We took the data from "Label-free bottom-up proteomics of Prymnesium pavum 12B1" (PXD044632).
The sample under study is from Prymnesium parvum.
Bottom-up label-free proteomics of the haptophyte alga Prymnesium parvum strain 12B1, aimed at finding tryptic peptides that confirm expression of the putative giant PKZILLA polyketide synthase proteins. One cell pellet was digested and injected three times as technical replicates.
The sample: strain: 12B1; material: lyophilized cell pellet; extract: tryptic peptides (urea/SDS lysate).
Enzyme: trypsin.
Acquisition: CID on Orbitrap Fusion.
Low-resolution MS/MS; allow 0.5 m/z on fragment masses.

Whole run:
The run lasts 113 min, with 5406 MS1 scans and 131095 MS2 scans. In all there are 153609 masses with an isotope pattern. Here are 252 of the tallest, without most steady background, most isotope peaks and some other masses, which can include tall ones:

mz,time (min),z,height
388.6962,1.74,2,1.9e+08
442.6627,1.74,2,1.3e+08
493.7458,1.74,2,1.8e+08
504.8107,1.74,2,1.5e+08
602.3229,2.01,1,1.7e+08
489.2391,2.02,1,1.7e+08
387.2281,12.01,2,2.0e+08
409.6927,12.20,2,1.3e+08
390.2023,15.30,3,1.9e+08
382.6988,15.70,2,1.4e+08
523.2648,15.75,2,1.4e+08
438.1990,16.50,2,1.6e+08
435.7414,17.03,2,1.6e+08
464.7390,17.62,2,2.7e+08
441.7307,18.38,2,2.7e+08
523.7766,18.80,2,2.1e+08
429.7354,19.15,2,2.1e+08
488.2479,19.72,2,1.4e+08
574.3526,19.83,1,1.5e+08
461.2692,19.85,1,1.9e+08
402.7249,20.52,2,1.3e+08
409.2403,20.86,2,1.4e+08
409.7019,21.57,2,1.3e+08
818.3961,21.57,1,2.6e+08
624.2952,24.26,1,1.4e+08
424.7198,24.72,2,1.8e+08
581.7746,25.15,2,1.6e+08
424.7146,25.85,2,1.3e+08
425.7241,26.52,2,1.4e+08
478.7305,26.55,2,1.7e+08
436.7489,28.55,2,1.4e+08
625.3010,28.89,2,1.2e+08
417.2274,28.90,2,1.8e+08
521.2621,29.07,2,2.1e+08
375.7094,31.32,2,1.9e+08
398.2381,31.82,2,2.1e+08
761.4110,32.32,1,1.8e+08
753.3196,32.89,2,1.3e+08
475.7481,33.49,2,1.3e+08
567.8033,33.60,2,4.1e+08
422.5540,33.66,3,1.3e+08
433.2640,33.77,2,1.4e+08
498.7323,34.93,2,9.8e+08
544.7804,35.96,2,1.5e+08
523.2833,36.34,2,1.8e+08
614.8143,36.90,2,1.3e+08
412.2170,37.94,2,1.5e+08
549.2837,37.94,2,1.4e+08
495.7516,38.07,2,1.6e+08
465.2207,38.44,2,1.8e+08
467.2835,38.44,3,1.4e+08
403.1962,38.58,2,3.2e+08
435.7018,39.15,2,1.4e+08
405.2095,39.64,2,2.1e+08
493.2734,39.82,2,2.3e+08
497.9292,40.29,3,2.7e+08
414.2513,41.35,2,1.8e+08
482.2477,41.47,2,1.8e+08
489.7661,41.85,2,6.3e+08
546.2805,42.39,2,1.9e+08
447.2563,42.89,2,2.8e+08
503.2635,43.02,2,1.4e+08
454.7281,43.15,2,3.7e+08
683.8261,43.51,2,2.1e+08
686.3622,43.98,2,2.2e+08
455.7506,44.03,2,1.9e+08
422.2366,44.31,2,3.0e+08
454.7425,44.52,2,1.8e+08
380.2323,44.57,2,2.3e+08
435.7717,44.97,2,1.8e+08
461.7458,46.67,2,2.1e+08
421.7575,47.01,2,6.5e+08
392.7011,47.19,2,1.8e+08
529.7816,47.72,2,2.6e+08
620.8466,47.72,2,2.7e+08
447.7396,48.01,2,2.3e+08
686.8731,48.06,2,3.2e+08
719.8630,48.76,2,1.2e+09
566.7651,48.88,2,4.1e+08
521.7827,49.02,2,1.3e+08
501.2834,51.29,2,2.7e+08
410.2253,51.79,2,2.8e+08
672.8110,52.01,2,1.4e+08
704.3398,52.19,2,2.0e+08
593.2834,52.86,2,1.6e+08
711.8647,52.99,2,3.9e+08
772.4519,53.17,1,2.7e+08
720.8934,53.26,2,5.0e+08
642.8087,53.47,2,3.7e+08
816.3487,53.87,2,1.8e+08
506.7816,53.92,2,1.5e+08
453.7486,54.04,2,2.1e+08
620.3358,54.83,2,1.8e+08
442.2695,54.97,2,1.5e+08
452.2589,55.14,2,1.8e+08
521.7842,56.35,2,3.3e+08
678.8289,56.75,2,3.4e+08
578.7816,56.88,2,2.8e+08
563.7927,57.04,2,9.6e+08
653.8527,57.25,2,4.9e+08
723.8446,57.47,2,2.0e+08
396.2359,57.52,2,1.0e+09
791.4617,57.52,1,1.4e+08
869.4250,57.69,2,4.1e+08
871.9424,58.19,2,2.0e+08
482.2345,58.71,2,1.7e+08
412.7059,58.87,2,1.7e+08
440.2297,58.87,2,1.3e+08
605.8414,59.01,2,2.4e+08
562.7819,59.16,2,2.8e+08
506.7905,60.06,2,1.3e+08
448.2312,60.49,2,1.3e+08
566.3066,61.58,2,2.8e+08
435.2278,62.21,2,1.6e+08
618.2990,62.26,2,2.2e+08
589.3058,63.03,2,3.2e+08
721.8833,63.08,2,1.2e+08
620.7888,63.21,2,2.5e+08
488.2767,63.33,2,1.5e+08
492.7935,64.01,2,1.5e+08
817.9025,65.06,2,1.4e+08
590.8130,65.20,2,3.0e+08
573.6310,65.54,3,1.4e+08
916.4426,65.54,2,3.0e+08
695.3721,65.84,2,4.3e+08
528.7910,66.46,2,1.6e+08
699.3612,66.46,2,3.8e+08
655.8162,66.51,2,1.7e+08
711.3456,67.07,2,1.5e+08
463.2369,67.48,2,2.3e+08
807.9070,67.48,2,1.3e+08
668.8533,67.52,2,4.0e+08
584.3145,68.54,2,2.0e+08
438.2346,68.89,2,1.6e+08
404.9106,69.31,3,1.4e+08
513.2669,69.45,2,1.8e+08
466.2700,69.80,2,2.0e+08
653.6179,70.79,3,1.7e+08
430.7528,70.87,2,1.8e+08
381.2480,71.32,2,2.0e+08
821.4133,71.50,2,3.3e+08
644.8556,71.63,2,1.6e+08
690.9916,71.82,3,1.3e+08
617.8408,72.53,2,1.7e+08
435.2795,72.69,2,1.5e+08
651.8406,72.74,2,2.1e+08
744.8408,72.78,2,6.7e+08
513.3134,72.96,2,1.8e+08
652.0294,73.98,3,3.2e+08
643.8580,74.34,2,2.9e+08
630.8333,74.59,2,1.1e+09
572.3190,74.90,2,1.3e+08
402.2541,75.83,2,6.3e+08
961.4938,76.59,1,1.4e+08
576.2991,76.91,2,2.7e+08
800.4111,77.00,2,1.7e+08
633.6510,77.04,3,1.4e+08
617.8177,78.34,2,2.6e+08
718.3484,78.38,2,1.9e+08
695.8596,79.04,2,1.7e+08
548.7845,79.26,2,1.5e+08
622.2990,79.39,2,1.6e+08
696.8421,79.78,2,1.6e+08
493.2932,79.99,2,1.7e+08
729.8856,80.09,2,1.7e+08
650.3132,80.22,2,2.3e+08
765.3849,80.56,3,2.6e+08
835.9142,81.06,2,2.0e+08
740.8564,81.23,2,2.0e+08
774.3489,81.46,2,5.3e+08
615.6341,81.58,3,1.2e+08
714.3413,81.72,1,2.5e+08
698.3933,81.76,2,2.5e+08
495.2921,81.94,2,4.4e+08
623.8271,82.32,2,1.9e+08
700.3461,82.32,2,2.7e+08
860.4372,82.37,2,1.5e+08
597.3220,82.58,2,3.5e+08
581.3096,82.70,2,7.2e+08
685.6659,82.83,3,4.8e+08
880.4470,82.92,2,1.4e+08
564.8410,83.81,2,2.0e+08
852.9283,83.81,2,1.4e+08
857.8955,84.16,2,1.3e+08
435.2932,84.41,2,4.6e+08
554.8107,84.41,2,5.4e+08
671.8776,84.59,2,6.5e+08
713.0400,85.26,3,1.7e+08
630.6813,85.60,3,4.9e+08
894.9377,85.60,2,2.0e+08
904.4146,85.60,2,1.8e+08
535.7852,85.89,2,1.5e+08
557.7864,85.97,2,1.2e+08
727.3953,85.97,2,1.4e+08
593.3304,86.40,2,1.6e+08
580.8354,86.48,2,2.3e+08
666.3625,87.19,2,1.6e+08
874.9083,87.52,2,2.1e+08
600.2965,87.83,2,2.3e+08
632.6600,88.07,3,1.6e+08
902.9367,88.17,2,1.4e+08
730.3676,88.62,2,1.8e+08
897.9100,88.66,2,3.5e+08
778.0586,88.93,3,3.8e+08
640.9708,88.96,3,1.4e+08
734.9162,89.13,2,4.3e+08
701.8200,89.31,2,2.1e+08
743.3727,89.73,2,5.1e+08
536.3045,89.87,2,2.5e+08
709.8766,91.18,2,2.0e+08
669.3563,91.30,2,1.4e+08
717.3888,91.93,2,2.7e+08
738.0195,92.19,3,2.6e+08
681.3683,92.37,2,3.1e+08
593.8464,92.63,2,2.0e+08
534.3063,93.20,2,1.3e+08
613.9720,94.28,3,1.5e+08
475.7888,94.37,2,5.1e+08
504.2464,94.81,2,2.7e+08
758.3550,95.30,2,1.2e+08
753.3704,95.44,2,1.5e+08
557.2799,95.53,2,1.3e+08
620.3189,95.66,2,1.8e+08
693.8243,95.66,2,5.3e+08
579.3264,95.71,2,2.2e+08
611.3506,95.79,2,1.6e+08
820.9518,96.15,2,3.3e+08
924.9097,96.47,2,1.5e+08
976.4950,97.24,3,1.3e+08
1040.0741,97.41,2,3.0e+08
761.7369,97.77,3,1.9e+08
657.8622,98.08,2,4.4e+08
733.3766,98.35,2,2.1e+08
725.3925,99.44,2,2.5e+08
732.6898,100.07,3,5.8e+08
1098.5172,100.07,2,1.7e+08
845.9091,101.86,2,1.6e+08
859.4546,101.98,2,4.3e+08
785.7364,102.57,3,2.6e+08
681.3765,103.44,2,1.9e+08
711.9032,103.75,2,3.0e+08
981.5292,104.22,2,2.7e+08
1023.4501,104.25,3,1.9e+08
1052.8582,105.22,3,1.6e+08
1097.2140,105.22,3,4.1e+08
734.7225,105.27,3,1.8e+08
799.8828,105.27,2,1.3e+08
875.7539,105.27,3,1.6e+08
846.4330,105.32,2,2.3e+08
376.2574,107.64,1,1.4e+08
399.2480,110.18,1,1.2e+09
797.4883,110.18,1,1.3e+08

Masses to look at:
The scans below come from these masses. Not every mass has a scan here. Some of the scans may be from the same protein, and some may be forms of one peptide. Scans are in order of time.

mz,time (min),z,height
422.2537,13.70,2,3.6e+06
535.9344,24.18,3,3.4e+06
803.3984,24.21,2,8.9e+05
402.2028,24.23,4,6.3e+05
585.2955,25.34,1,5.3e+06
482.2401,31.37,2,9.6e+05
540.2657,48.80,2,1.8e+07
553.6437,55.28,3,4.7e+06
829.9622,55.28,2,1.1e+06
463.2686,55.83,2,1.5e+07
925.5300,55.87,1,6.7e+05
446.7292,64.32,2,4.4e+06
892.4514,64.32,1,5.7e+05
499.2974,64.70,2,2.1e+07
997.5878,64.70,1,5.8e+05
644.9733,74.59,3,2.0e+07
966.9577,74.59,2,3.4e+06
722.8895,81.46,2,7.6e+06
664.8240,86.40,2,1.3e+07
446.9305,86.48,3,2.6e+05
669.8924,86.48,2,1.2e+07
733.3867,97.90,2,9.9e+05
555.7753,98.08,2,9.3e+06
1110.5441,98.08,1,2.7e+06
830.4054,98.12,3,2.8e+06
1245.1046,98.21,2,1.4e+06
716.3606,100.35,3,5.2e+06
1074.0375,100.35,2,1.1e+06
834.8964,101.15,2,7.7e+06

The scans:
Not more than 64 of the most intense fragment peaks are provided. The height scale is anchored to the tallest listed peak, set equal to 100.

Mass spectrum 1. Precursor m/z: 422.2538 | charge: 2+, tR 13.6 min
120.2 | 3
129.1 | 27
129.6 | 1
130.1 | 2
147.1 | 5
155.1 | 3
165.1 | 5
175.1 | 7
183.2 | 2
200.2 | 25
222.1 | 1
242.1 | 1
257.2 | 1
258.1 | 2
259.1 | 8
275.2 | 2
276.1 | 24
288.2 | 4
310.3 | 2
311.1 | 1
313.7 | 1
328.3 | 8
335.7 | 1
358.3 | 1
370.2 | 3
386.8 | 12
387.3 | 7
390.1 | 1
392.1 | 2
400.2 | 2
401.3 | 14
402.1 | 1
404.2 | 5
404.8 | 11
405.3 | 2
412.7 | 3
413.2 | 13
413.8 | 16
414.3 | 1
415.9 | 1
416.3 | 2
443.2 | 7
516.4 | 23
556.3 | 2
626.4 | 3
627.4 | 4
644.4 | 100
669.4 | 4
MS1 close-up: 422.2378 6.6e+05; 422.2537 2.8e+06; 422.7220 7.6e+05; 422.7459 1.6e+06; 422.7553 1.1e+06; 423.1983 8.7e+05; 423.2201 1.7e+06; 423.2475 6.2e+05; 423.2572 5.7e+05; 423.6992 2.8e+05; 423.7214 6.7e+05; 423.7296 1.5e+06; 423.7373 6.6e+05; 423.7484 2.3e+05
Labelled peaks:
175.1 → y1 +R
288.2 → y2 +L
401.3 → y3 +I
516.4 → y4 +D
259.1 → y4²⁺
644.4 → y5 +Q
386.8 → y6²⁺ +K
200.2 → b2 +AK
328.3 → b3 +Q
443.2 → b4 +D
556.3 → b5 +I
669.4 → b6 +L
626.4 → y5-H2O
627.4 → y5-NH3
183.2 → b2-NH3
310.3 → b3-H2O
413.2 → p-H2O²⁺
Shortlist:
1) AKQDILR, 0.99

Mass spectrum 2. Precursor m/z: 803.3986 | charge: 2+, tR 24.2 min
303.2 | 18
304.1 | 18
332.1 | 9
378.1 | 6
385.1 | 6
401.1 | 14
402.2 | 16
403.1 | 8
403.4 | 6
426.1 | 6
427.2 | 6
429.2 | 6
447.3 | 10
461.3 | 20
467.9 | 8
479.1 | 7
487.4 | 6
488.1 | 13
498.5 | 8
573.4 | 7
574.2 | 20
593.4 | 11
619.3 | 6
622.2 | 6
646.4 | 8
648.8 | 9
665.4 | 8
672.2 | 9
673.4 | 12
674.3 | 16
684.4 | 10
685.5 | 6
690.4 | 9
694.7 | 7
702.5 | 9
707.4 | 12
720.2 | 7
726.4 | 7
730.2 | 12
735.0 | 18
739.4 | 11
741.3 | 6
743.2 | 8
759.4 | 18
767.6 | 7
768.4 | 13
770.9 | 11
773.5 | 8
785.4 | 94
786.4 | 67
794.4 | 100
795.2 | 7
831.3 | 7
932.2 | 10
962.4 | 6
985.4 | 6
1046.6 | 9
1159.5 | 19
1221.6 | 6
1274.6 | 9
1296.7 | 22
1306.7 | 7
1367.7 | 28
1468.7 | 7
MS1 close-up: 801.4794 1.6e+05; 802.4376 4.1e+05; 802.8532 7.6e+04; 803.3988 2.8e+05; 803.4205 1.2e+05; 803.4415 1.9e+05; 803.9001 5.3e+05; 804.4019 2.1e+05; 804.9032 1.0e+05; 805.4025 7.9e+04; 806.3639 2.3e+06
Labelled peaks:
332.1 → y4
461.3 → y5 +E
574.2 → y6 +I
702.5 → y7 +Q
831.3 → y8 +E
932.2 → y9 +T
1046.6 → y10 +N
1159.5 → y11 +L
1296.7 → y12 +H
648.8 → y12²⁺
1367.7 → y13 +A
1468.7 → y14 +T
735.0 → y14²⁺
447.3 → b4
674.3 → b6 +LN
573.4 → b10²⁺
1274.6 → b11 +E
429.2 → b4-H2O
646.4 → a6
684.4 → y13²⁺ or y7-H2O
794.4 → p-H2O²⁺
Shortlist:
1) HTAHLNTEQIEGGAK, 0.99

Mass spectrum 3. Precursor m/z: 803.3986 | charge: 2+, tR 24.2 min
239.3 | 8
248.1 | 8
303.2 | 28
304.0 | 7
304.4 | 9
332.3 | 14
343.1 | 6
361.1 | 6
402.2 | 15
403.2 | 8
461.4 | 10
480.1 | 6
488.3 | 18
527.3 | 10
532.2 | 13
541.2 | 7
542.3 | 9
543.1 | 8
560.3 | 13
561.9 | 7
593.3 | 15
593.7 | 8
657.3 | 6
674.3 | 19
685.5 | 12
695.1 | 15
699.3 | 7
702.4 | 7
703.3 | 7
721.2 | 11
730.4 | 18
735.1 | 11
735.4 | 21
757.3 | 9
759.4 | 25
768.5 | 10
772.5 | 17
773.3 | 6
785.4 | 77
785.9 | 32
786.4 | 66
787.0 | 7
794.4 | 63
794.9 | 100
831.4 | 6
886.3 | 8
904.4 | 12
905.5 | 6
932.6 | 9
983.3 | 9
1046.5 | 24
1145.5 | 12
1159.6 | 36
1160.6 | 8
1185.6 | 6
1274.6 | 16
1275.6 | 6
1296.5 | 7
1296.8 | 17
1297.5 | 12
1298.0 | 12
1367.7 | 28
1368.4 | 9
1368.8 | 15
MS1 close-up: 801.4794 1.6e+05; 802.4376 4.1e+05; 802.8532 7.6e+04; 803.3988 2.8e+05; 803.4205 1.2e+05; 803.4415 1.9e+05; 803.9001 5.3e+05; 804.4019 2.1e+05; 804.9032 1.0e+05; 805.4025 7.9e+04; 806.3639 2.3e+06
Same precursor as scan 2 and at about the same time. Recurring here: scan 2's y4, y7, y8, y9, y10, y11, y13 and y14²⁺.
Labelled peaks:
332.3 → y4
702.4 → y7 +QIE
831.4 → y8 +E
932.6 → y9 +T
1046.5 → y10 +N
1159.6 → y11 +L
1367.7 → y13 +AH
735.1 → y14²⁺ +T
239.3 → b2 +HT
560.3 → b5 +AHL
674.3 → b6 +N
904.4 → b8 +TE
1145.5 → b10 +QI
1274.6 → b11 +E
695.1 → b13²⁺ +GG
730.4 → b14²⁺ +A
542.3 → b5-H2O
657.3 → b6-NH3
886.3 → b8-H2O
532.2 → a5
794.4 → p-H2O²⁺
905.5 → b8+i
1160.6 → y11+i
1275.6 → b11+i
Shortlist:
1) HTAHLNTEQIEGGAK, 0.99

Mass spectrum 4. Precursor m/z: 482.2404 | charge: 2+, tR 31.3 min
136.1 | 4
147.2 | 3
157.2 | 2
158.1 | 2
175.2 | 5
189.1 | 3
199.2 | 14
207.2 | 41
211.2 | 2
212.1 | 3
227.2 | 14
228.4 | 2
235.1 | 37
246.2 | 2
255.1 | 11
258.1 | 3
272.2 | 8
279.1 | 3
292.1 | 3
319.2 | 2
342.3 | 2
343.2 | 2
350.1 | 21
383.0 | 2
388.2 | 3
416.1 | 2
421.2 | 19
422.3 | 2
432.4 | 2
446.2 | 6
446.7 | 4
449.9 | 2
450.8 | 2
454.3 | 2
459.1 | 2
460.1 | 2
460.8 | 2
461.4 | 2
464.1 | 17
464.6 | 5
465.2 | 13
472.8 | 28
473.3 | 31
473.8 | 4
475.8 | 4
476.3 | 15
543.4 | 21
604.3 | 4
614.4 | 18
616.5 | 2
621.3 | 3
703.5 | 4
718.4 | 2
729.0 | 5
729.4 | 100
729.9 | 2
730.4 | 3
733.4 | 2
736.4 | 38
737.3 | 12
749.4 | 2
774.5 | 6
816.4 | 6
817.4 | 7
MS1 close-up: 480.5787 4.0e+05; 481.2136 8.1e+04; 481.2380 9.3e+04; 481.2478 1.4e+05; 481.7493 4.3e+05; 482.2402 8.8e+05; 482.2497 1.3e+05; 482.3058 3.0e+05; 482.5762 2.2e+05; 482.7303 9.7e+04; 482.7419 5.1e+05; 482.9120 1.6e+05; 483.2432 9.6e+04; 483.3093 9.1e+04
Labelled peaks:
147.2 → y1 +K
246.2 → y2 +V
446.2 → y4 +EA
543.4 → y5 +P
272.2 → y5²⁺
614.4 → y6 +A
729.4 → y7 +D
235.1 → b2 +AY
350.1 → b3 +D
421.2 → b4 +A
718.4 → b7 +PEA
817.4 → b8 +V
207.2 → a2
473.3 → p-H2O²⁺
136.1 → imm(Y)
422.3 → b4+i
Shortlist:
1) AYDAPEAVK, 0.99

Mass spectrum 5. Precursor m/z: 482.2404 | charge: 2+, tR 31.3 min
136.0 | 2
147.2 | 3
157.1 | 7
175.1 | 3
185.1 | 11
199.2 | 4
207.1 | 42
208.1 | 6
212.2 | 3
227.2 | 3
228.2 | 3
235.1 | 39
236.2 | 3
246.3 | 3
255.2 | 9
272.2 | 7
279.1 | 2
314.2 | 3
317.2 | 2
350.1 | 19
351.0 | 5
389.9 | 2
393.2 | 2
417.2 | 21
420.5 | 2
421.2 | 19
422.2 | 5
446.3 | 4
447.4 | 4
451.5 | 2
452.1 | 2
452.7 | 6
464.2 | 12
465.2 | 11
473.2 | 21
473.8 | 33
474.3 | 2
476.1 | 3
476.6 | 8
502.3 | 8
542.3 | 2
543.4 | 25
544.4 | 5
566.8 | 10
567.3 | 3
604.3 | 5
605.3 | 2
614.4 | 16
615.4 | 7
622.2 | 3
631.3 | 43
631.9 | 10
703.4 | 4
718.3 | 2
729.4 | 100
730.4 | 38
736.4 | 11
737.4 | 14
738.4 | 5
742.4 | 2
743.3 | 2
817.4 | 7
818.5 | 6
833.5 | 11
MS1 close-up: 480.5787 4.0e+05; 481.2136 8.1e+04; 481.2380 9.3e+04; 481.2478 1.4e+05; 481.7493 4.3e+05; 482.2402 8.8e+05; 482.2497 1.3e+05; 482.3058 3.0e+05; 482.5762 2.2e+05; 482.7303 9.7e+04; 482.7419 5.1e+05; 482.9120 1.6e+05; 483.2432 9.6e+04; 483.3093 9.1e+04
The same precursor as scan 4 and at about the same time. Recurring here: that scan's b8, y1, y2, y4, y5, y5²⁺, y6 and y7.
Labelled peaks:
147.2 → y1 +K
246.3 → y2 +V
317.2 → y3 +A
446.3 → y4 +E
543.4 → y5 +P
272.2 → y5²⁺
614.4 → y6 +A
729.4 → y7 +D
235.1 → b2 +AY
350.1 → b3 +D
421.2 → b4 +A
718.3 → b7 +PEA
817.4 → b8 +V
207.1 → a2
393.2 → a4
473.2 → p-H2O²⁺
136.0 → imm(Y)
351.0 → b3+i
422.2 → b4+i
544.4 → y5+i
615.4 → y6+i
730.4 → y7+i
Shortlist:
1) AYDAPEAVK, 0.99

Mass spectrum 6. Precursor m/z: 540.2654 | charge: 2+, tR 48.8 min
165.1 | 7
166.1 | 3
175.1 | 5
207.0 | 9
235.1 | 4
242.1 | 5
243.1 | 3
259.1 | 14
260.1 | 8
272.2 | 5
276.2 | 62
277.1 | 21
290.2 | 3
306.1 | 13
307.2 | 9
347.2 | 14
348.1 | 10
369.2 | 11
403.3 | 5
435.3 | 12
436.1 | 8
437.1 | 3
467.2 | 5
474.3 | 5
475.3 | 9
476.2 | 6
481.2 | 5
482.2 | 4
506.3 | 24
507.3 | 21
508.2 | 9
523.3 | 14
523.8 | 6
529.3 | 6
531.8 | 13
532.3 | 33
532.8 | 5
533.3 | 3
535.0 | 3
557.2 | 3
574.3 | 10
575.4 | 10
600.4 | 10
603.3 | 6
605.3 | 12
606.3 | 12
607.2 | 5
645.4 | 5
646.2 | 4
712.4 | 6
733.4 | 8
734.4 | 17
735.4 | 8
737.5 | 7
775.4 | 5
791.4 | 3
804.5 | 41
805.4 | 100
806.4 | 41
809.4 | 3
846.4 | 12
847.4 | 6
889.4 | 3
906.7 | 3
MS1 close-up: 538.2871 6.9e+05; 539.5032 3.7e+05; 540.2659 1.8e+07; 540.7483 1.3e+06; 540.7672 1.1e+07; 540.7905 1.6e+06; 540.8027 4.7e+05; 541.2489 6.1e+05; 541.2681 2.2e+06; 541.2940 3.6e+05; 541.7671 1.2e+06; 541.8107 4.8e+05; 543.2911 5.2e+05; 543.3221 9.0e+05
Labelled peaks:
175.1 → y1 +R
306.1 → y2 +M
435.3 → y3 +E
506.3 → y4 +A
605.3 → y5 +V
733.4 → y6 +Q
804.5 → y7 +A
276.2 → b2 +FQ
347.2 → b3 +A
475.3 → b4 +Q
574.3 → b5 +V
645.4 → b6 +A
259.1 → b2-NH3
557.2 → b5-NH3
Shortlist:
1) FQAQVAEMR, 0.99

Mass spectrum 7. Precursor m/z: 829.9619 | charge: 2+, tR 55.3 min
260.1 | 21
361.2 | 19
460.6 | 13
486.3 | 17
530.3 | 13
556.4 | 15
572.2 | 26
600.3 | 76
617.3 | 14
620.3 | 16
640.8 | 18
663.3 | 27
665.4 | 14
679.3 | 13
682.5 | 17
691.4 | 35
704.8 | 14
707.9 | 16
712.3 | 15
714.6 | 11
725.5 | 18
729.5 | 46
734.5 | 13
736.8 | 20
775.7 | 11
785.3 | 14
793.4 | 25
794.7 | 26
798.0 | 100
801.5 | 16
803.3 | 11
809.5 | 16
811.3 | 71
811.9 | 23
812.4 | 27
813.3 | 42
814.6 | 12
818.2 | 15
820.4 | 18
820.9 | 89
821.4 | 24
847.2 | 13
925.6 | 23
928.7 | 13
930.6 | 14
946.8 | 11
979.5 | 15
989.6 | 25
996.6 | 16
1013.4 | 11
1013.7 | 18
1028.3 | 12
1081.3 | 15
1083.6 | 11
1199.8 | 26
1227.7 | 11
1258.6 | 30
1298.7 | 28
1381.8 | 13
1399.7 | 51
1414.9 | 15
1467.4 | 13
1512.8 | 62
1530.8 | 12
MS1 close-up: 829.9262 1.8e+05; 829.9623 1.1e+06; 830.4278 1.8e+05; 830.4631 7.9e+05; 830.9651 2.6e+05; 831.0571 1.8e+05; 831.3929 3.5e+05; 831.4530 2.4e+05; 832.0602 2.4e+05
Labelled peaks:
260.1 → y2 +LK
361.2 → y3 +T
663.3 → y7
930.6 → y10 +PVA
679.3 → y14²⁺
1414.9 → y15 +G
707.9 → y15²⁺
729.5 → b7
925.6 → b9 +PV
996.6 → b10 +A
1083.6 → b11 +S
1227.7 → b13 +GS
1298.7 → b14 +A
1399.7 → b15 +T
1512.8 → b16 +L
712.3 → b7-NH3
979.5 → b10-NH3
1381.8 → b15-H2O
820.9 → p-H2O²⁺
Shortlist:
1) MLGATVRPVASGSATLK, 0.99

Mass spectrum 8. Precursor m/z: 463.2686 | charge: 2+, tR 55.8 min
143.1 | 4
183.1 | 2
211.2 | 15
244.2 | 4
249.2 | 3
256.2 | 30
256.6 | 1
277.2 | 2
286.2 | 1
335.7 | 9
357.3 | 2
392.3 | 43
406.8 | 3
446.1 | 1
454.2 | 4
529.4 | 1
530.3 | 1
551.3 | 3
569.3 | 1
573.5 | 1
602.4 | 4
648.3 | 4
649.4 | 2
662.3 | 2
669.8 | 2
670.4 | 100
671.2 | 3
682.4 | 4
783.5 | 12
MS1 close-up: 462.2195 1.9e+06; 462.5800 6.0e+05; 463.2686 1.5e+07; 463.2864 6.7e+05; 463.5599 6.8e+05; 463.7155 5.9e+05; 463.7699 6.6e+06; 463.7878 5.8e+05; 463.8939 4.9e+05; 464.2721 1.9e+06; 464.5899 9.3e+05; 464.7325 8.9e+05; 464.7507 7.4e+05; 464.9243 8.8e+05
Labelled peaks:
244.2 → y2 +PK
357.3 → y3 +L
670.4 → y6 +PTD
335.7 → y6²⁺
783.5 → y7 +L
392.3 → y7²⁺
143.1 → b2 +AA
256.2 → b3 +L
569.3 → b6 +PTD
682.4 → b7 +L
551.3 → b6-H2O
Shortlist:
1) AALPTDLPK, 0.99

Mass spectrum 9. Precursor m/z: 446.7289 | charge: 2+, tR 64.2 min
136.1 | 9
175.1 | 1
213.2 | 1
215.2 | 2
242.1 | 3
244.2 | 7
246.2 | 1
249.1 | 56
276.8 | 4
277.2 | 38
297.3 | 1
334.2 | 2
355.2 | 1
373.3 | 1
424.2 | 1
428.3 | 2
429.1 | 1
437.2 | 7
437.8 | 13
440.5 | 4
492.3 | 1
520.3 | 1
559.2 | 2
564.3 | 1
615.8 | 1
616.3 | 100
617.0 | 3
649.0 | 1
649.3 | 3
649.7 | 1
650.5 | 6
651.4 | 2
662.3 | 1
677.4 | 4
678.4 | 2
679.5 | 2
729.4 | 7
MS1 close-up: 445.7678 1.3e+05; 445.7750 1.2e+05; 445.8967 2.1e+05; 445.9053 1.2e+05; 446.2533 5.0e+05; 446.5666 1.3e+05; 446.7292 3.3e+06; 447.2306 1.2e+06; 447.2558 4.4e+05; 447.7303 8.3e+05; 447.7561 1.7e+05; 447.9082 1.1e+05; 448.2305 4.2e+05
Labelled peaks:
244.2 → y2 +PK
559.2 → y4 +WE
616.3 → y5 +G
729.4 → y6 +L
277.2 → b2 +YL
520.3 → b4 +GW
649.3 → b5 +E
249.1 → a2
437.8 → p-H2O²⁺
Shortlist:
1) YLGWEPK, 0.99

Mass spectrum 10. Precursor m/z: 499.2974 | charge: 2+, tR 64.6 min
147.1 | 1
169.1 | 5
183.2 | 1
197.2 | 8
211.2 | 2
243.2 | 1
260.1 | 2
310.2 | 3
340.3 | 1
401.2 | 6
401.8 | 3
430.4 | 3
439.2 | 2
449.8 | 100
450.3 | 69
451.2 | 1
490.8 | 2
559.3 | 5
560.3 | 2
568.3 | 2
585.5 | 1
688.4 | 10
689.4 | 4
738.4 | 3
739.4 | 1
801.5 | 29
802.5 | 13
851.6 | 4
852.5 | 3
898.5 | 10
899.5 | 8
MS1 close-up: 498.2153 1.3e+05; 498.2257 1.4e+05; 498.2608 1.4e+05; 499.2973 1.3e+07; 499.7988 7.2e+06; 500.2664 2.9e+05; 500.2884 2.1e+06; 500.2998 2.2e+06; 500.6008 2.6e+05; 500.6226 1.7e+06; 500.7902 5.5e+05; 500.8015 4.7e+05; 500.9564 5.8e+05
Labelled peaks:
147.1 → y1 +K
260.1 → y2 +I
430.4 → y4 +GI
559.3 → y5 +E
688.4 → y6 +E
801.5 → y7 +L
401.2 → y7²⁺
898.5 → y8 +P
449.8 → y8²⁺
197.2 → b2 +VP
310.2 → b3 +L
439.2 → b4 +E
568.3 → b5 +E
738.4 → b7 +GI
851.6 → b8 +I
243.2 → y2-NH3
169.1 → a2
560.3 → y5+i
689.4 → y6+i
739.4 → b7+i
802.5 → y7+i
899.5 → y8+i
Shortlist:
1) VPLEEGIIK, 0.99

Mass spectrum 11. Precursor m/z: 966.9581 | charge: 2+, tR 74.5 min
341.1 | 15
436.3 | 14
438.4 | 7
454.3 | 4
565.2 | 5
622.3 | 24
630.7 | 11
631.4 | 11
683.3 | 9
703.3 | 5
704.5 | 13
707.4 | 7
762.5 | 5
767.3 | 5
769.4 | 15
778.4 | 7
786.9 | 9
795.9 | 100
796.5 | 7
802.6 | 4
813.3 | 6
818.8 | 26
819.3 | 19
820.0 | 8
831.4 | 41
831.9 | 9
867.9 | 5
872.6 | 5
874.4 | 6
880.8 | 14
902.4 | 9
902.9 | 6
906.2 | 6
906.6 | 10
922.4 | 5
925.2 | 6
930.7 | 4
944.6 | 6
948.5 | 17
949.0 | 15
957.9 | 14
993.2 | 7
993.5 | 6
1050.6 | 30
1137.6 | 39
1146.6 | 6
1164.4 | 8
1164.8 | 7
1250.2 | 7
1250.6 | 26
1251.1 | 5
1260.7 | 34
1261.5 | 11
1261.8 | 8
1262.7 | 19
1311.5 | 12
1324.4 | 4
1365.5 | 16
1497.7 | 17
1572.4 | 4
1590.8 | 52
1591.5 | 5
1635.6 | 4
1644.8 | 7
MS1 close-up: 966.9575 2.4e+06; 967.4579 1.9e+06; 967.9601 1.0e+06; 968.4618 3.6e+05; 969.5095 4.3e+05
Labelled peaks:
436.3 → y4
565.2 → y5 +E
622.3 → y6 +G
769.4 → y7 +F
906.6 → y8 +H
993.5 → y9 +S
1050.6 → y10 +G
1137.6 → y11 +S
1250.6 → y12 +L
1365.5 → y13 +D
1590.8 → y15 +PQ
795.9 → y15²⁺
831.4 → y16²⁺ +A
880.8 → y17²⁺ +V
796.5 → b8
1311.5 → b13
1497.7 → b15 +GE
786.9 → y15-H2O²⁺
778.4 → b8-H2O
922.4 → b10-H2O
1146.6 → b12-H2O
683.3 → b7 or y13²⁺
957.9 → p-H2O²⁺
Shortlist:
1) TAVAPQDLSGSHFGEFGGR, 0.99

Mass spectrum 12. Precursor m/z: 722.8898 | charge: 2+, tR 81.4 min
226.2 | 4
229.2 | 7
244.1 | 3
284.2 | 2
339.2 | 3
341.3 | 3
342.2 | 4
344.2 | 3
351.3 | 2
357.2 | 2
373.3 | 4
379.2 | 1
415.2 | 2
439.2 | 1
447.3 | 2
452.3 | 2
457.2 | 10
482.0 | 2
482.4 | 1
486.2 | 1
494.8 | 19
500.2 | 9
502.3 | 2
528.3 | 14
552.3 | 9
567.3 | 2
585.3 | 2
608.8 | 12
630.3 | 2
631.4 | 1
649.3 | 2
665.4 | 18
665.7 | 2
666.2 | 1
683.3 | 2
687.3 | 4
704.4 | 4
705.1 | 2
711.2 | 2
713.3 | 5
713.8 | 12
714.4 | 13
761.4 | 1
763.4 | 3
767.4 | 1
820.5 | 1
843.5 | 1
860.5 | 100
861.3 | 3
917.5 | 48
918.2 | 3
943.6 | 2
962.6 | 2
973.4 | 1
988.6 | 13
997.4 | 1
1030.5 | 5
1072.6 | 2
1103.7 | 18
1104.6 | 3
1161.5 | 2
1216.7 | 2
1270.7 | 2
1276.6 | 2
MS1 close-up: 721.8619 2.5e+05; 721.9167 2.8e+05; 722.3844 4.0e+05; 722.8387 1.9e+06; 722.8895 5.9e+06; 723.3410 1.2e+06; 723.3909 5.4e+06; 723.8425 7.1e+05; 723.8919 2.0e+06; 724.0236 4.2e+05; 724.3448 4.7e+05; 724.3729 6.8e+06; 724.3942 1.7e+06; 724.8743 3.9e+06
Labelled peaks:
373.3 → y3 +VVR
502.3 → y4 +E
763.4 → y6 +NF
860.5 → y7 +P
988.6 → y8 +K
494.8 → y8²⁺
1103.7 → y9 +D
552.3 → y9²⁺
1216.7 → y10 +L
608.8 → y10²⁺
229.2 → b2 +DL
342.2 → b3 +L
457.2 → b4 +D
1072.6 → b9
1270.7 → b11 +VV
567.3 → b5-H2O
665.4 → b6-NH3 or y11²⁺
713.8 → p-H2O²⁺
1104.6 → y9+i
Shortlist:
1) DLLDKPNFEVVR, 0.99

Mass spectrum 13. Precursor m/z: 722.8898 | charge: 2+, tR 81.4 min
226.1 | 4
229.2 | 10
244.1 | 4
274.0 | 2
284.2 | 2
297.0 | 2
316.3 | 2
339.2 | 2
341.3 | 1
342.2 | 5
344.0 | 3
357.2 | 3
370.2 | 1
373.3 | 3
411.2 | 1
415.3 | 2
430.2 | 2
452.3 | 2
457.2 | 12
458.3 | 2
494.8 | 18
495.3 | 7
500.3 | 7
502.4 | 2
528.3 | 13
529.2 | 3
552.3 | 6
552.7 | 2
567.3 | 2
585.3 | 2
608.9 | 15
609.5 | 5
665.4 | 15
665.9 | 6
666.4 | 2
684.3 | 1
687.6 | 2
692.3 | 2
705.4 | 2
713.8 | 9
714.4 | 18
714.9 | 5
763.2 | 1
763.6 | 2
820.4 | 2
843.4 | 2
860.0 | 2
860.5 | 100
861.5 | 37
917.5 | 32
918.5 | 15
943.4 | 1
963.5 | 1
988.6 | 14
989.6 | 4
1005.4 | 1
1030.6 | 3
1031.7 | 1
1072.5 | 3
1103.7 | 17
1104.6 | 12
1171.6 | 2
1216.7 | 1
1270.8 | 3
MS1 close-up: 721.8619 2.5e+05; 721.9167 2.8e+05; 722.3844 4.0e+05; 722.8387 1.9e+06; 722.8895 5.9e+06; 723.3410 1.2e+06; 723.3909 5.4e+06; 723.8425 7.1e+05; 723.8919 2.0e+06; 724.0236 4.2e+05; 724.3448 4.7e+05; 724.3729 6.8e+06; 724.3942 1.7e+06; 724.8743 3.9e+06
Same precursor as scan 12 and at about the same time. The peaks in common include scan 12's y4, y6, y7, y8, y8²⁺, y9, y9²⁺ and y10²⁺.
Labelled peaks:
373.3 → y3 +VVR
502.4 → y4 +E
763.6 → y6 +NF
860.5 → y7 +P
988.6 → y8 +K
494.8 → y8²⁺
1103.7 → y9 +D
552.3 → y9²⁺
608.9 → y10²⁺ +L
229.2 → b2 +DL
342.2 → b3 +L
457.2 → b4 +D
585.3 → b5 +K
1072.5 → b9
1171.6 → b10 +V
1270.8 → b11 +V
567.3 → b5-H2O
665.4 → y11²⁺ or b6-NH3
713.8 → p-H2O²⁺
458.3 → b4+i
861.5 → y7+i
989.6 → y8+i
1104.6 → y9+i
Shortlist:
1) DLLDKPNFEVVR, 0.99

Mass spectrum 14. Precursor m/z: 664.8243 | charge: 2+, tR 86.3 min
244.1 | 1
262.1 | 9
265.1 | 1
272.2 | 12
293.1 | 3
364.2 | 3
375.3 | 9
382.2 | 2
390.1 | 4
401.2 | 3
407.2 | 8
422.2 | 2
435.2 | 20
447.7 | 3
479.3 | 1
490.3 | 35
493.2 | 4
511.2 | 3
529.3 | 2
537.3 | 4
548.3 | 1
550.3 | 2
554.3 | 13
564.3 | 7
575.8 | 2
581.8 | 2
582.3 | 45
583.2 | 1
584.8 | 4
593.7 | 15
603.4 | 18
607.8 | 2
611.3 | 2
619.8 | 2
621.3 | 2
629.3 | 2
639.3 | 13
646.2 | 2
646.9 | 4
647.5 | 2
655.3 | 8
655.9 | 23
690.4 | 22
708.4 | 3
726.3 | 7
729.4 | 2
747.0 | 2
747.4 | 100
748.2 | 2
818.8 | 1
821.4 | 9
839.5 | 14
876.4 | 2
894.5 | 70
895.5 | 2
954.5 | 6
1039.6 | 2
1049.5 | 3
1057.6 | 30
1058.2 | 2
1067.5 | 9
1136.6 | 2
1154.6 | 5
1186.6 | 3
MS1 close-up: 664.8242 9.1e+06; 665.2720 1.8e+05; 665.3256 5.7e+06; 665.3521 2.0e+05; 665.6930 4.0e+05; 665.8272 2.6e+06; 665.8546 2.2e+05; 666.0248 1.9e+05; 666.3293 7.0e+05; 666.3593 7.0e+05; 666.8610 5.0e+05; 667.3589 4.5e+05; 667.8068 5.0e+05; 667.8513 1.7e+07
Labelled peaks:
262.1 → y2 +SR
375.3 → y3 +L
490.3 → y4 +D
603.4 → y5 +L
690.4 → y6 +S
747.4 → y7 +G
894.5 → y8 +F
447.7 → y8²⁺
1057.6 → y9 +Y
529.3 → y9²⁺
1186.6 → y10 +E
593.7 → y10²⁺
629.3 → y11²⁺ +A
272.2 → b3 +AAE
435.2 → b4 +Y
582.3 → b5 +F
639.3 → b6 +G
726.3 → b7 +S
839.5 → b8 +L
954.5 → b9 +D
1067.5 → b10 +L
1154.6 → b11 +S
729.4 → y7-H2O
876.4 → y8-H2O
584.8 → y10-H2O²⁺
564.3 → b5-H2O
621.3 → b6-H2O
708.4 → b7-H2O
821.4 → b8-H2O
1049.5 → b10-H2O
1136.6 → b11-H2O
407.2 → a4
554.3 → a5
655.9 → p-H2O²⁺
583.2 → b5+i
748.2 → y7+i
895.5 → y8+i
Shortlist:
1) AAEYFGSLDLSR, 0.99

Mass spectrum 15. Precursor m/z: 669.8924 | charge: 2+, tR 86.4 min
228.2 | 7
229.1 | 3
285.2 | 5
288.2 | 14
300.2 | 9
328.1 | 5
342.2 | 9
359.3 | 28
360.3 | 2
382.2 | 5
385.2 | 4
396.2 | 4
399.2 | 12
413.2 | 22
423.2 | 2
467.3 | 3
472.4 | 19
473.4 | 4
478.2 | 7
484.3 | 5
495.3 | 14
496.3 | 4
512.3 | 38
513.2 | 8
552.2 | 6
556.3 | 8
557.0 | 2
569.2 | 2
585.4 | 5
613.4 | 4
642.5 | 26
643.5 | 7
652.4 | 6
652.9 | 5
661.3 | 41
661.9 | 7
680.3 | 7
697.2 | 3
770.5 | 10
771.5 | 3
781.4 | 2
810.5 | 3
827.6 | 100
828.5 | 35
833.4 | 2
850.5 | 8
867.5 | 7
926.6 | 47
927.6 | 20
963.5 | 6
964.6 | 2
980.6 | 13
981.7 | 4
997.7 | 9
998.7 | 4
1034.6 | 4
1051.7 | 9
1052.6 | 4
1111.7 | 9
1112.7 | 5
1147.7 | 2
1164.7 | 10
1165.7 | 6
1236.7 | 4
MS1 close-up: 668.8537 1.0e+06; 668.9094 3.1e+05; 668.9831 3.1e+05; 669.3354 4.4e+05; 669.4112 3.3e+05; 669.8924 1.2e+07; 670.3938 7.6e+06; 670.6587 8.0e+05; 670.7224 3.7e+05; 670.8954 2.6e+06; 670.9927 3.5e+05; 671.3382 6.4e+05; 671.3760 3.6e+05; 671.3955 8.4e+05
Labelled peaks:
288.2 → y2 +LR
359.3 → y3 +A
472.4 → y4 +L
585.4 → y5 +L
642.5 → y6 +G
770.5 → y7 +Q
827.6 → y8 +G
926.6 → y9 +V
997.7 → y10 +A
1111.7 → y11 +N
556.3 → y11²⁺
613.4 → y12²⁺ +N
228.2 → b2 +IN
342.2 → b3 +N
413.2 → b4 +A
512.3 → b5 +V
867.5 → b9
980.6 → b10 +L
1051.7 → b11 +A
1164.7 → b12 +L
810.5 → y8-NH3
396.2 → b4-NH3
495.3 → b5-NH3
552.2 → b6-NH3
680.3 → b7-NH3
850.5 → b9-NH3
963.5 → b10-NH3
1034.6 → b11-NH3
1147.7 → b12-NH3
385.2 → a4
484.3 → a5
661.3 → p-H2O²⁺
360.3 → y3+i
473.4 → y4+i
496.3 → b5-NH3+i
513.2 → b5+i
643.5 → y6+i
771.5 → y7+i
828.5 → y8+i
927.6 → y9+i
964.6 → b10-NH3+i
981.7 → b10+i
998.7 → y10+i
1052.6 → b11+i
1112.7 → y11+i
1165.7 → b12+i
Shortlist:
1) INNAVGQGLLALR, 0.99

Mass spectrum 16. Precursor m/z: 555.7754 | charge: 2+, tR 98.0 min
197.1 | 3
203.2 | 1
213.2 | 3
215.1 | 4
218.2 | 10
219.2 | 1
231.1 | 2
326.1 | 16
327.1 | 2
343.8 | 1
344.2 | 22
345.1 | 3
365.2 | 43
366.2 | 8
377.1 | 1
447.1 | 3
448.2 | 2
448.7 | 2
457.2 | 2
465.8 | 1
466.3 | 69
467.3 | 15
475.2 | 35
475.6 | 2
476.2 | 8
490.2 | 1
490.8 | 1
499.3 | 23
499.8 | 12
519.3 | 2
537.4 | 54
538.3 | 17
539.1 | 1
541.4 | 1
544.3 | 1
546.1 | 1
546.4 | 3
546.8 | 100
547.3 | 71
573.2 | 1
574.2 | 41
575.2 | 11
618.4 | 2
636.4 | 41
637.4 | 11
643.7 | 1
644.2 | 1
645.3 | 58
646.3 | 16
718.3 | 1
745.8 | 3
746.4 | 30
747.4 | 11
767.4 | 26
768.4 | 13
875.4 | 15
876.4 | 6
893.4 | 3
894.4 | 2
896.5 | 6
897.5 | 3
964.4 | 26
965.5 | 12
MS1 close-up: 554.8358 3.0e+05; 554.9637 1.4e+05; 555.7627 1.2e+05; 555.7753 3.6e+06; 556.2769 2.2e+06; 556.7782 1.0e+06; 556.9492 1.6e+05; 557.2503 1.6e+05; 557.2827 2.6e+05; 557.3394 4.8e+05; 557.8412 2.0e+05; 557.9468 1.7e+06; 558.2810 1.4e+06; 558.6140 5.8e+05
Labelled peaks:
218.2 → y2 +AK
365.2 → y3 +F
466.3 → y4 +T
537.4 → y5 +A
636.4 → y6 +V
767.4 → y7 +M
896.5 → y8 +E
499.3 → y9²⁺ +T
215.1 → b2 +[Acetyl]-AT
344.2 → b3 +E
475.2 → b4 +M
574.2 → b5 +V
645.3 → b6 +A
746.4 → b7 +T
893.4 → b8 +F
964.4 → b9 +A
519.3 → y5-H2O
197.1 → b2-H2O
326.1 → b3-H2O
457.2 → b4-H2O
875.4 → b8-H2O
447.1 → a4
546.8 → p-H2O²⁺
366.2 → y3+i
467.3 → y4+i
538.3 → y5+i
575.2 → b5+i
637.4 → y6+i
646.3 → b6+i
747.4 → b7+i
768.4 → y7+i
894.4 → b8+i
897.5 → y8+i
965.5 → b9+i
Shortlist:
1) [Acetyl]-ATEMVATFAK, 0.99

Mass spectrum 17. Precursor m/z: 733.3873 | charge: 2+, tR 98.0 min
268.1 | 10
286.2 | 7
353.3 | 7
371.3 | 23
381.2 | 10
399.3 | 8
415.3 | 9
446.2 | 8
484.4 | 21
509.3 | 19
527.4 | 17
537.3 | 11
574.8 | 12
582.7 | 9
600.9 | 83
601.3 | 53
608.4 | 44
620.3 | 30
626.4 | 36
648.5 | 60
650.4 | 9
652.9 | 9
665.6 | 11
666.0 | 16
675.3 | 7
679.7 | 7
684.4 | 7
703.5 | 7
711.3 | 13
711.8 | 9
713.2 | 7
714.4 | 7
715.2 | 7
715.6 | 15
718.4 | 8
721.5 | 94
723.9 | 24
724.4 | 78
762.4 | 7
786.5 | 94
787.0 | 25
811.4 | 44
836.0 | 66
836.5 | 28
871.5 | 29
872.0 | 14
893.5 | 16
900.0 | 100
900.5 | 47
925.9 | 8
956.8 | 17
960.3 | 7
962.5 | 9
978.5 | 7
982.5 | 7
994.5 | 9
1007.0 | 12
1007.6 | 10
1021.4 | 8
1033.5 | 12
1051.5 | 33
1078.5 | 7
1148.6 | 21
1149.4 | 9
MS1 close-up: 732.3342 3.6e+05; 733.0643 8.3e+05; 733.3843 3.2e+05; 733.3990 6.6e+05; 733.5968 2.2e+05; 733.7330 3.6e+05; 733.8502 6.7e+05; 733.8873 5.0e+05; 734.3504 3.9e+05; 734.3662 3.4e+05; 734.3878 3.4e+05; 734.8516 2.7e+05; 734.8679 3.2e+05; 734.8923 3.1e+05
Labelled peaks:
648.5 → y6
762.4 → y7 +N
893.5 → y8 +M
994.5 → y9 +T
1051.5 → y10 +G
415.3 → b4
1078.5 → b10
371.3 → y4-NH3
484.4 → y5-NH3
1033.5 → y10-H2O
724.4 → p-H2O²⁺
Shortlist:
1) TSIIGTMNM[Oxidation]LGLAK, 0.95

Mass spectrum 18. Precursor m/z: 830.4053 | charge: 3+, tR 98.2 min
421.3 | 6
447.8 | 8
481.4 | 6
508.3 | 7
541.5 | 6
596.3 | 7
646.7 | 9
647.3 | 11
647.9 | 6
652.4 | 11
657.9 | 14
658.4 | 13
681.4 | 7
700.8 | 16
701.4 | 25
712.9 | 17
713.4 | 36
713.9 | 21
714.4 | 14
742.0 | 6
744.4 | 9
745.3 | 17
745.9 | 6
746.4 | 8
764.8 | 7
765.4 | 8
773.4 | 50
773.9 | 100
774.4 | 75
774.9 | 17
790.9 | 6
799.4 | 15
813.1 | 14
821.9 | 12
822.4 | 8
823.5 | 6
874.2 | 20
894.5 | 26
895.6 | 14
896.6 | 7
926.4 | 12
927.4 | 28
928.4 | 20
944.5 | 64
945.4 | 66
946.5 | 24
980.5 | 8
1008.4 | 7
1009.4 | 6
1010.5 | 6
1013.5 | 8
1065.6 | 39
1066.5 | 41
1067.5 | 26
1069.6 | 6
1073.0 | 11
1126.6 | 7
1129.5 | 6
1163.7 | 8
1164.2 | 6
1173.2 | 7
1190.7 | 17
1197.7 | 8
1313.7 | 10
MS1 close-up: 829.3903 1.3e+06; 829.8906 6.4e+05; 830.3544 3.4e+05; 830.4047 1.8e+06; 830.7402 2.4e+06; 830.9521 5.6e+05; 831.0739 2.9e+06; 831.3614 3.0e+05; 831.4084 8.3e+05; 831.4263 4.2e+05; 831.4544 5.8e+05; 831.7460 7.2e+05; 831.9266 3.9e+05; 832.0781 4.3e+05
Labelled peaks:
508.3 → y4
894.5 → y7 +PC[Carbamidomethyl]E
447.8 → y7²⁺
1008.4 → y8 +N
1065.6 → y9 +G
646.7 → y11²⁺ +NI
745.3 → y13²⁺ +PV
773.9 → y14²⁺ +G
1066.5 → y19²⁺
744.4 → b6
944.5 → b8 +TV
1197.7 → b11 +GPV
712.9 → b13²⁺ +NI
926.4 → b8-H2O
927.4 → b8-NH3 or b17²⁺
895.6 → y7+i
Shortlist:
1) LMNQEQTVGPVNIGNPC[Carbamidomethyl]EFTIK, 0.90

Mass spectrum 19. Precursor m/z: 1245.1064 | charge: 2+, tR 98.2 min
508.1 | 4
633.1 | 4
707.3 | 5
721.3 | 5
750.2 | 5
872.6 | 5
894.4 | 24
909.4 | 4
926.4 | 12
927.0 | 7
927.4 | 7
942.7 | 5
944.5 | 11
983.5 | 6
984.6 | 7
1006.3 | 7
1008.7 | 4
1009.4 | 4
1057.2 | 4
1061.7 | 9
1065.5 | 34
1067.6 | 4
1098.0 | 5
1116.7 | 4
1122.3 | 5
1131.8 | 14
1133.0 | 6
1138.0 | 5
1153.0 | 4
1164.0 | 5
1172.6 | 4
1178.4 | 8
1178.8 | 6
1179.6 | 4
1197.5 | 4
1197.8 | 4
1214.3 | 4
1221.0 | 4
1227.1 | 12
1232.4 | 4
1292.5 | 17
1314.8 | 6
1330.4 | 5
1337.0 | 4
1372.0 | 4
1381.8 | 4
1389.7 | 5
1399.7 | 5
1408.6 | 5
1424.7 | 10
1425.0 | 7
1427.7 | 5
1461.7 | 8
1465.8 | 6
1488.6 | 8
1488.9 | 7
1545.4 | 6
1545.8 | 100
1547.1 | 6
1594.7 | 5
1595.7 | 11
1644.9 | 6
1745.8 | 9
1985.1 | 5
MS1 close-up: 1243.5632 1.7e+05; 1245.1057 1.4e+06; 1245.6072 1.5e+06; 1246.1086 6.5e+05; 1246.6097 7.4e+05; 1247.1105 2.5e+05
The same neutral mass as scan 18, in a different charge state and at about the same time. Shared peaks include that scan's b8, b11, y4, y7 and y9.
Labelled peaks:
508.1 → y4
894.4 → y7 +PC[Carbamidomethyl]E
1065.5 → y9 +GN
1178.4 → y10 +I
1292.5 → y11 +N
1488.6 → y13 +PV
1545.8 → y14 +G
1644.9 → y15 +V
1745.8 → y16 +T
944.5 → b8
1197.5 → b11 +GPV
1424.7 → b13 +NI
1595.7 → b15 +GN
1985.1 → y18-H2O
926.4 → b8-H2O
983.5 → b9-H2O
984.6 → b9-NH3
Shortlist:
1) LMNQEQTVGPVNIGNPC[Carbamidomethyl]EFTIK, 0.90

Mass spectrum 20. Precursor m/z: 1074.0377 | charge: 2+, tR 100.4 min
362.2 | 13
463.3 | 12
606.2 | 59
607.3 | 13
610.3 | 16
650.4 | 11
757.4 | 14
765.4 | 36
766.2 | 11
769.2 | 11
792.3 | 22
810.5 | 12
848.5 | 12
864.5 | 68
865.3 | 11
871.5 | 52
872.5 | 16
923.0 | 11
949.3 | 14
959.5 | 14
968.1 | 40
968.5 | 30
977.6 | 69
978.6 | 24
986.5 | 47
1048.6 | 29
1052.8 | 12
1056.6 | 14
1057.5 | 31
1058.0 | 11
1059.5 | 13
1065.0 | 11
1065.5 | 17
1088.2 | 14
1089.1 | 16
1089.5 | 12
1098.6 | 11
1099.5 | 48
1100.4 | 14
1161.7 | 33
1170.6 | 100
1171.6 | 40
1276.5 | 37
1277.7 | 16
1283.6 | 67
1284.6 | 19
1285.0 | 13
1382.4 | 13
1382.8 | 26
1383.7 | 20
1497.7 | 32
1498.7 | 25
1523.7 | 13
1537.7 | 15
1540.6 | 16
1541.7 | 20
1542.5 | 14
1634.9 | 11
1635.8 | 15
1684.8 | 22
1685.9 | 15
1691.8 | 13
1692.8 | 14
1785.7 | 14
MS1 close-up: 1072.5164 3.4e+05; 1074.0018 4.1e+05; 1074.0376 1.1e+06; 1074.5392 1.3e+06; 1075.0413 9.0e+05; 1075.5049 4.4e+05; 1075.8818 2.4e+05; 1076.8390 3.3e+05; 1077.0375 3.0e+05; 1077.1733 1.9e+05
Labelled peaks:
362.2 → y3 +SQK
463.3 → y4 +T
610.3 → y5 +F
757.4 → y6 +F
871.5 → y7 +N
986.5 → y8 +D
1099.5 → y9 +L
1170.6 → y10 +A
1283.6 → y11 +I
1382.8 → y12 +V
1497.7 → y13 +D
1634.9 → y14 +H
1691.8 → y15 +G
968.1 → y17²⁺ +NE
650.4 → b6
765.4 → b7 +D
864.5 → b8 +V
977.6 → b9 +I
1048.6 → b10 +A
1161.7 → b11 +L
1537.7 → b14 +DNF
1684.8 → b15 +F
1065.0 → p-H2O²⁺
865.3 → b8+i
872.5 → y7+i
978.6 → b9+i
1100.4 → y9+i
1171.6 → y10+i
1284.6 → y11+i
1383.7 → y12+i
1498.7 → y13+i
1685.9 → b15+i
1692.8 → y15+i
Shortlist:
1) LVNEGHDVIALDNFFTSQK, 0.99

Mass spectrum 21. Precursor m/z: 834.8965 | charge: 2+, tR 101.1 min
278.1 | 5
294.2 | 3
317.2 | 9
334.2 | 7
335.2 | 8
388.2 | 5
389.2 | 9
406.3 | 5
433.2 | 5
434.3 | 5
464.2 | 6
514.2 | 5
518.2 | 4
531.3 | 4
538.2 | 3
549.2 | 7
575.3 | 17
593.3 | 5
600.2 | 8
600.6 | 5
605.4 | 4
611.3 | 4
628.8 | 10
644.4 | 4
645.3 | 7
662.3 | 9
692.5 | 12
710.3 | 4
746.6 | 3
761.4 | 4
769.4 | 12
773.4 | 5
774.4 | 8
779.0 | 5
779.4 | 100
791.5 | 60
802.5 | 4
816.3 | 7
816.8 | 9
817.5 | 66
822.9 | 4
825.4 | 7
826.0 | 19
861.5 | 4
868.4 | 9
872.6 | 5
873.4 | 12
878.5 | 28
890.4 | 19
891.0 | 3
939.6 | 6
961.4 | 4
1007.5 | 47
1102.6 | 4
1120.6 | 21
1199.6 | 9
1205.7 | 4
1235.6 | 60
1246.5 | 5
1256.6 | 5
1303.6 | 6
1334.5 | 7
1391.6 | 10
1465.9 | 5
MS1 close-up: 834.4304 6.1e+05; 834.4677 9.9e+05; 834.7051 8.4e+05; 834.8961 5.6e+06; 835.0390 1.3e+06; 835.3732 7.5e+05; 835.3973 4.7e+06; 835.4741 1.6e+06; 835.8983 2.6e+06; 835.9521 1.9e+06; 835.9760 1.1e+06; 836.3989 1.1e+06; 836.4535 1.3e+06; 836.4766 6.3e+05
Labelled peaks:
464.2 → y4
611.3 → y5 +F
779.4 → y7 +PA
878.5 → y8 +V
1007.5 → y9 +E
1120.6 → y10 +I
1235.6 → y11 +D
1391.6 → y13 +GV
278.1 → b2 +YN
434.3 → b4 +GV
549.2 → b5 +D
662.3 → b6 +I
791.5 → b7 +E
890.4 → b8 +V
1205.7 → b11 +PAF
593.3 → y5-H2O
761.4 → y7-H2O
1102.6 → y10-H2O
531.3 → b5-H2O
644.4 → b6-H2O
645.3 → b6-NH3
773.4 → b7-H2O
774.4 → b7-NH3
872.6 → b8-H2O
873.4 → b8-NH3
406.3 → a4
317.2 → b3-H2O or y3-H2O
335.2 → b3 or y3
826.0 → p-H2O²⁺
Shortlist:
1) YNGVDIEVPAFEMGK, 0.99

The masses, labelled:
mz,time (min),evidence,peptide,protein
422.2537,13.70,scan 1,AKQDILR,Elongation factor 1-gamma (A0AB34IKR5)
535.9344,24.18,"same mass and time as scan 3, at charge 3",HTAHLNTEQIEGGAK,NAD-dependent epimerase/dehydratase domain-containing protein (A0AB34J0P3)
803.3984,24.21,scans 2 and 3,HTAHLNTEQIEGGAK,NAD-dependent epimerase/dehydratase domain-containing protein (A0AB34J0P3)
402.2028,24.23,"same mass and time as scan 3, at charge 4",HTAHLNTEQIEGGAK,NAD-dependent epimerase/dehydratase domain-containing protein (A0AB34J0P3)
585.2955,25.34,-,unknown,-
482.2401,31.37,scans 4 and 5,AYDAPEAVK,Tim44-like domain-containing protein (A0AB34JBT2)
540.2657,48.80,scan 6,FQAQVAEMR,Tryptophan synthase (A0AB34J0V0)
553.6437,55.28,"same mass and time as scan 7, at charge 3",MLGATVRPVASGSATLK,Tryptophan synthase (A0AB34J0V0)
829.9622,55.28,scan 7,MLGATVRPVASGSATLK,Tryptophan synthase (A0AB34J0V0)
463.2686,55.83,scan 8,AALPTDLPK,Tryptophan synthase (A0AB34J0V0)
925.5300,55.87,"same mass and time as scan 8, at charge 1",AALPTDLPK,Tryptophan synthase (A0AB34J0V0)
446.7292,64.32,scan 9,YLGWEPK,NAD-dependent epimerase/dehydratase domain-containing protein (A0AB34J0P3)
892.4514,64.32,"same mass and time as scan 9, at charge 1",YLGWEPK,NAD-dependent epimerase/dehydratase domain-containing protein (A0AB34J0P3)
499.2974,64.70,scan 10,VPLEEGIIK,NAD-dependent epimerase/dehydratase domain-containing protein (A0AB34J0P3)
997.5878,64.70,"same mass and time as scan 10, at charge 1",VPLEEGIIK,NAD-dependent epimerase/dehydratase domain-containing protein (A0AB34J0P3)
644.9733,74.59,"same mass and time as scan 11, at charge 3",TAVAPQDLSGSHFGEFGGR,Tryptophan synthase (A0AB34J0V0)
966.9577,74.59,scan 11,TAVAPQDLSGSHFGEFGGR,Tryptophan synthase (A0AB34J0V0)
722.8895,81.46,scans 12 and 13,DLLDKPNFEVVR,NAD-dependent epimerase/dehydratase domain-containing protein (A0AB34J0P3)
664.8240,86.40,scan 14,AAEYFGSLDLSR,NAD-dependent epimerase/dehydratase domain-containing protein (A0AB34J0P3)
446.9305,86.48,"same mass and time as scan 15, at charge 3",INNAVGQGLLALR,Tryptophan synthase (A0AB34J0V0)
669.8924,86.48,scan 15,INNAVGQGLLALR,Tryptophan synthase (A0AB34J0V0)
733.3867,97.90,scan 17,TSIIGTMNM[Oxidation]LGLAK,NAD-dependent epimerase/dehydratase domain-containing protein (A0AB34J0P3)
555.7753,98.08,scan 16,[Acetyl]-ATEMVATFAK,Tryptophan synthase (A0AB34J0V0)
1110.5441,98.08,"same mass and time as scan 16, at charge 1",[Acetyl]-ATEMVATFAK,Tryptophan synthase (A0AB34J0V0)
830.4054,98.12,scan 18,LMNQEQTVGPVNIGNPC[Carbamidomethyl]EFTIK,NAD-dependent epimerase/dehydratase domain-containing protein (A0AB34J0P3)
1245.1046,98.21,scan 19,LMNQEQTVGPVNIGNPC[Carbamidomethyl]EFTIK,NAD-dependent epimerase/dehydratase domain-containing protein (A0AB34J0P3)
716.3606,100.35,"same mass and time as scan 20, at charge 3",LVNEGHDVIALDNFFTSQK,NAD-dependent epimerase/dehydratase domain-containing protein (A0AB34J0P3)
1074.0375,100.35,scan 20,LVNEGHDVIALDNFFTSQK,NAD-dependent epimerase/dehydratase domain-containing protein (A0AB34J0P3)
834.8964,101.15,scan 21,YNGVDIEVPAFEMGK,Elongation factor 1-gamma (A0AB34IKR5)

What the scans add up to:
- Scans 1 and 21: 2 peptides of Elongation factor 1-gamma (AB1Y20_011907, A0AB34IKR5). These scans cover residues 21-35 and 127-133 of its 465 residues.
- Scans 2, 3, 9, 10, 12, 13, 14, 17, 18, 19 and 20: 8 peptides of NAD-dependent epimerase/dehydratase domain-containing protein (AB1Y20_006443, A0AB34J0P3). These scans cover residues 30-48, 53-64, 100-113, 234-255, 294-321 and 328-342 of its 347 residues.
- Scans 6, 7, 8, 11, 15 and 16: 6 peptides of Tryptophan synthase (AB1Y20_005804, A0AB34J0V0). These scans cover residues 2-11, 190-198, 295-313, 339-347, 387-399 and 450-466 of its 701 residues.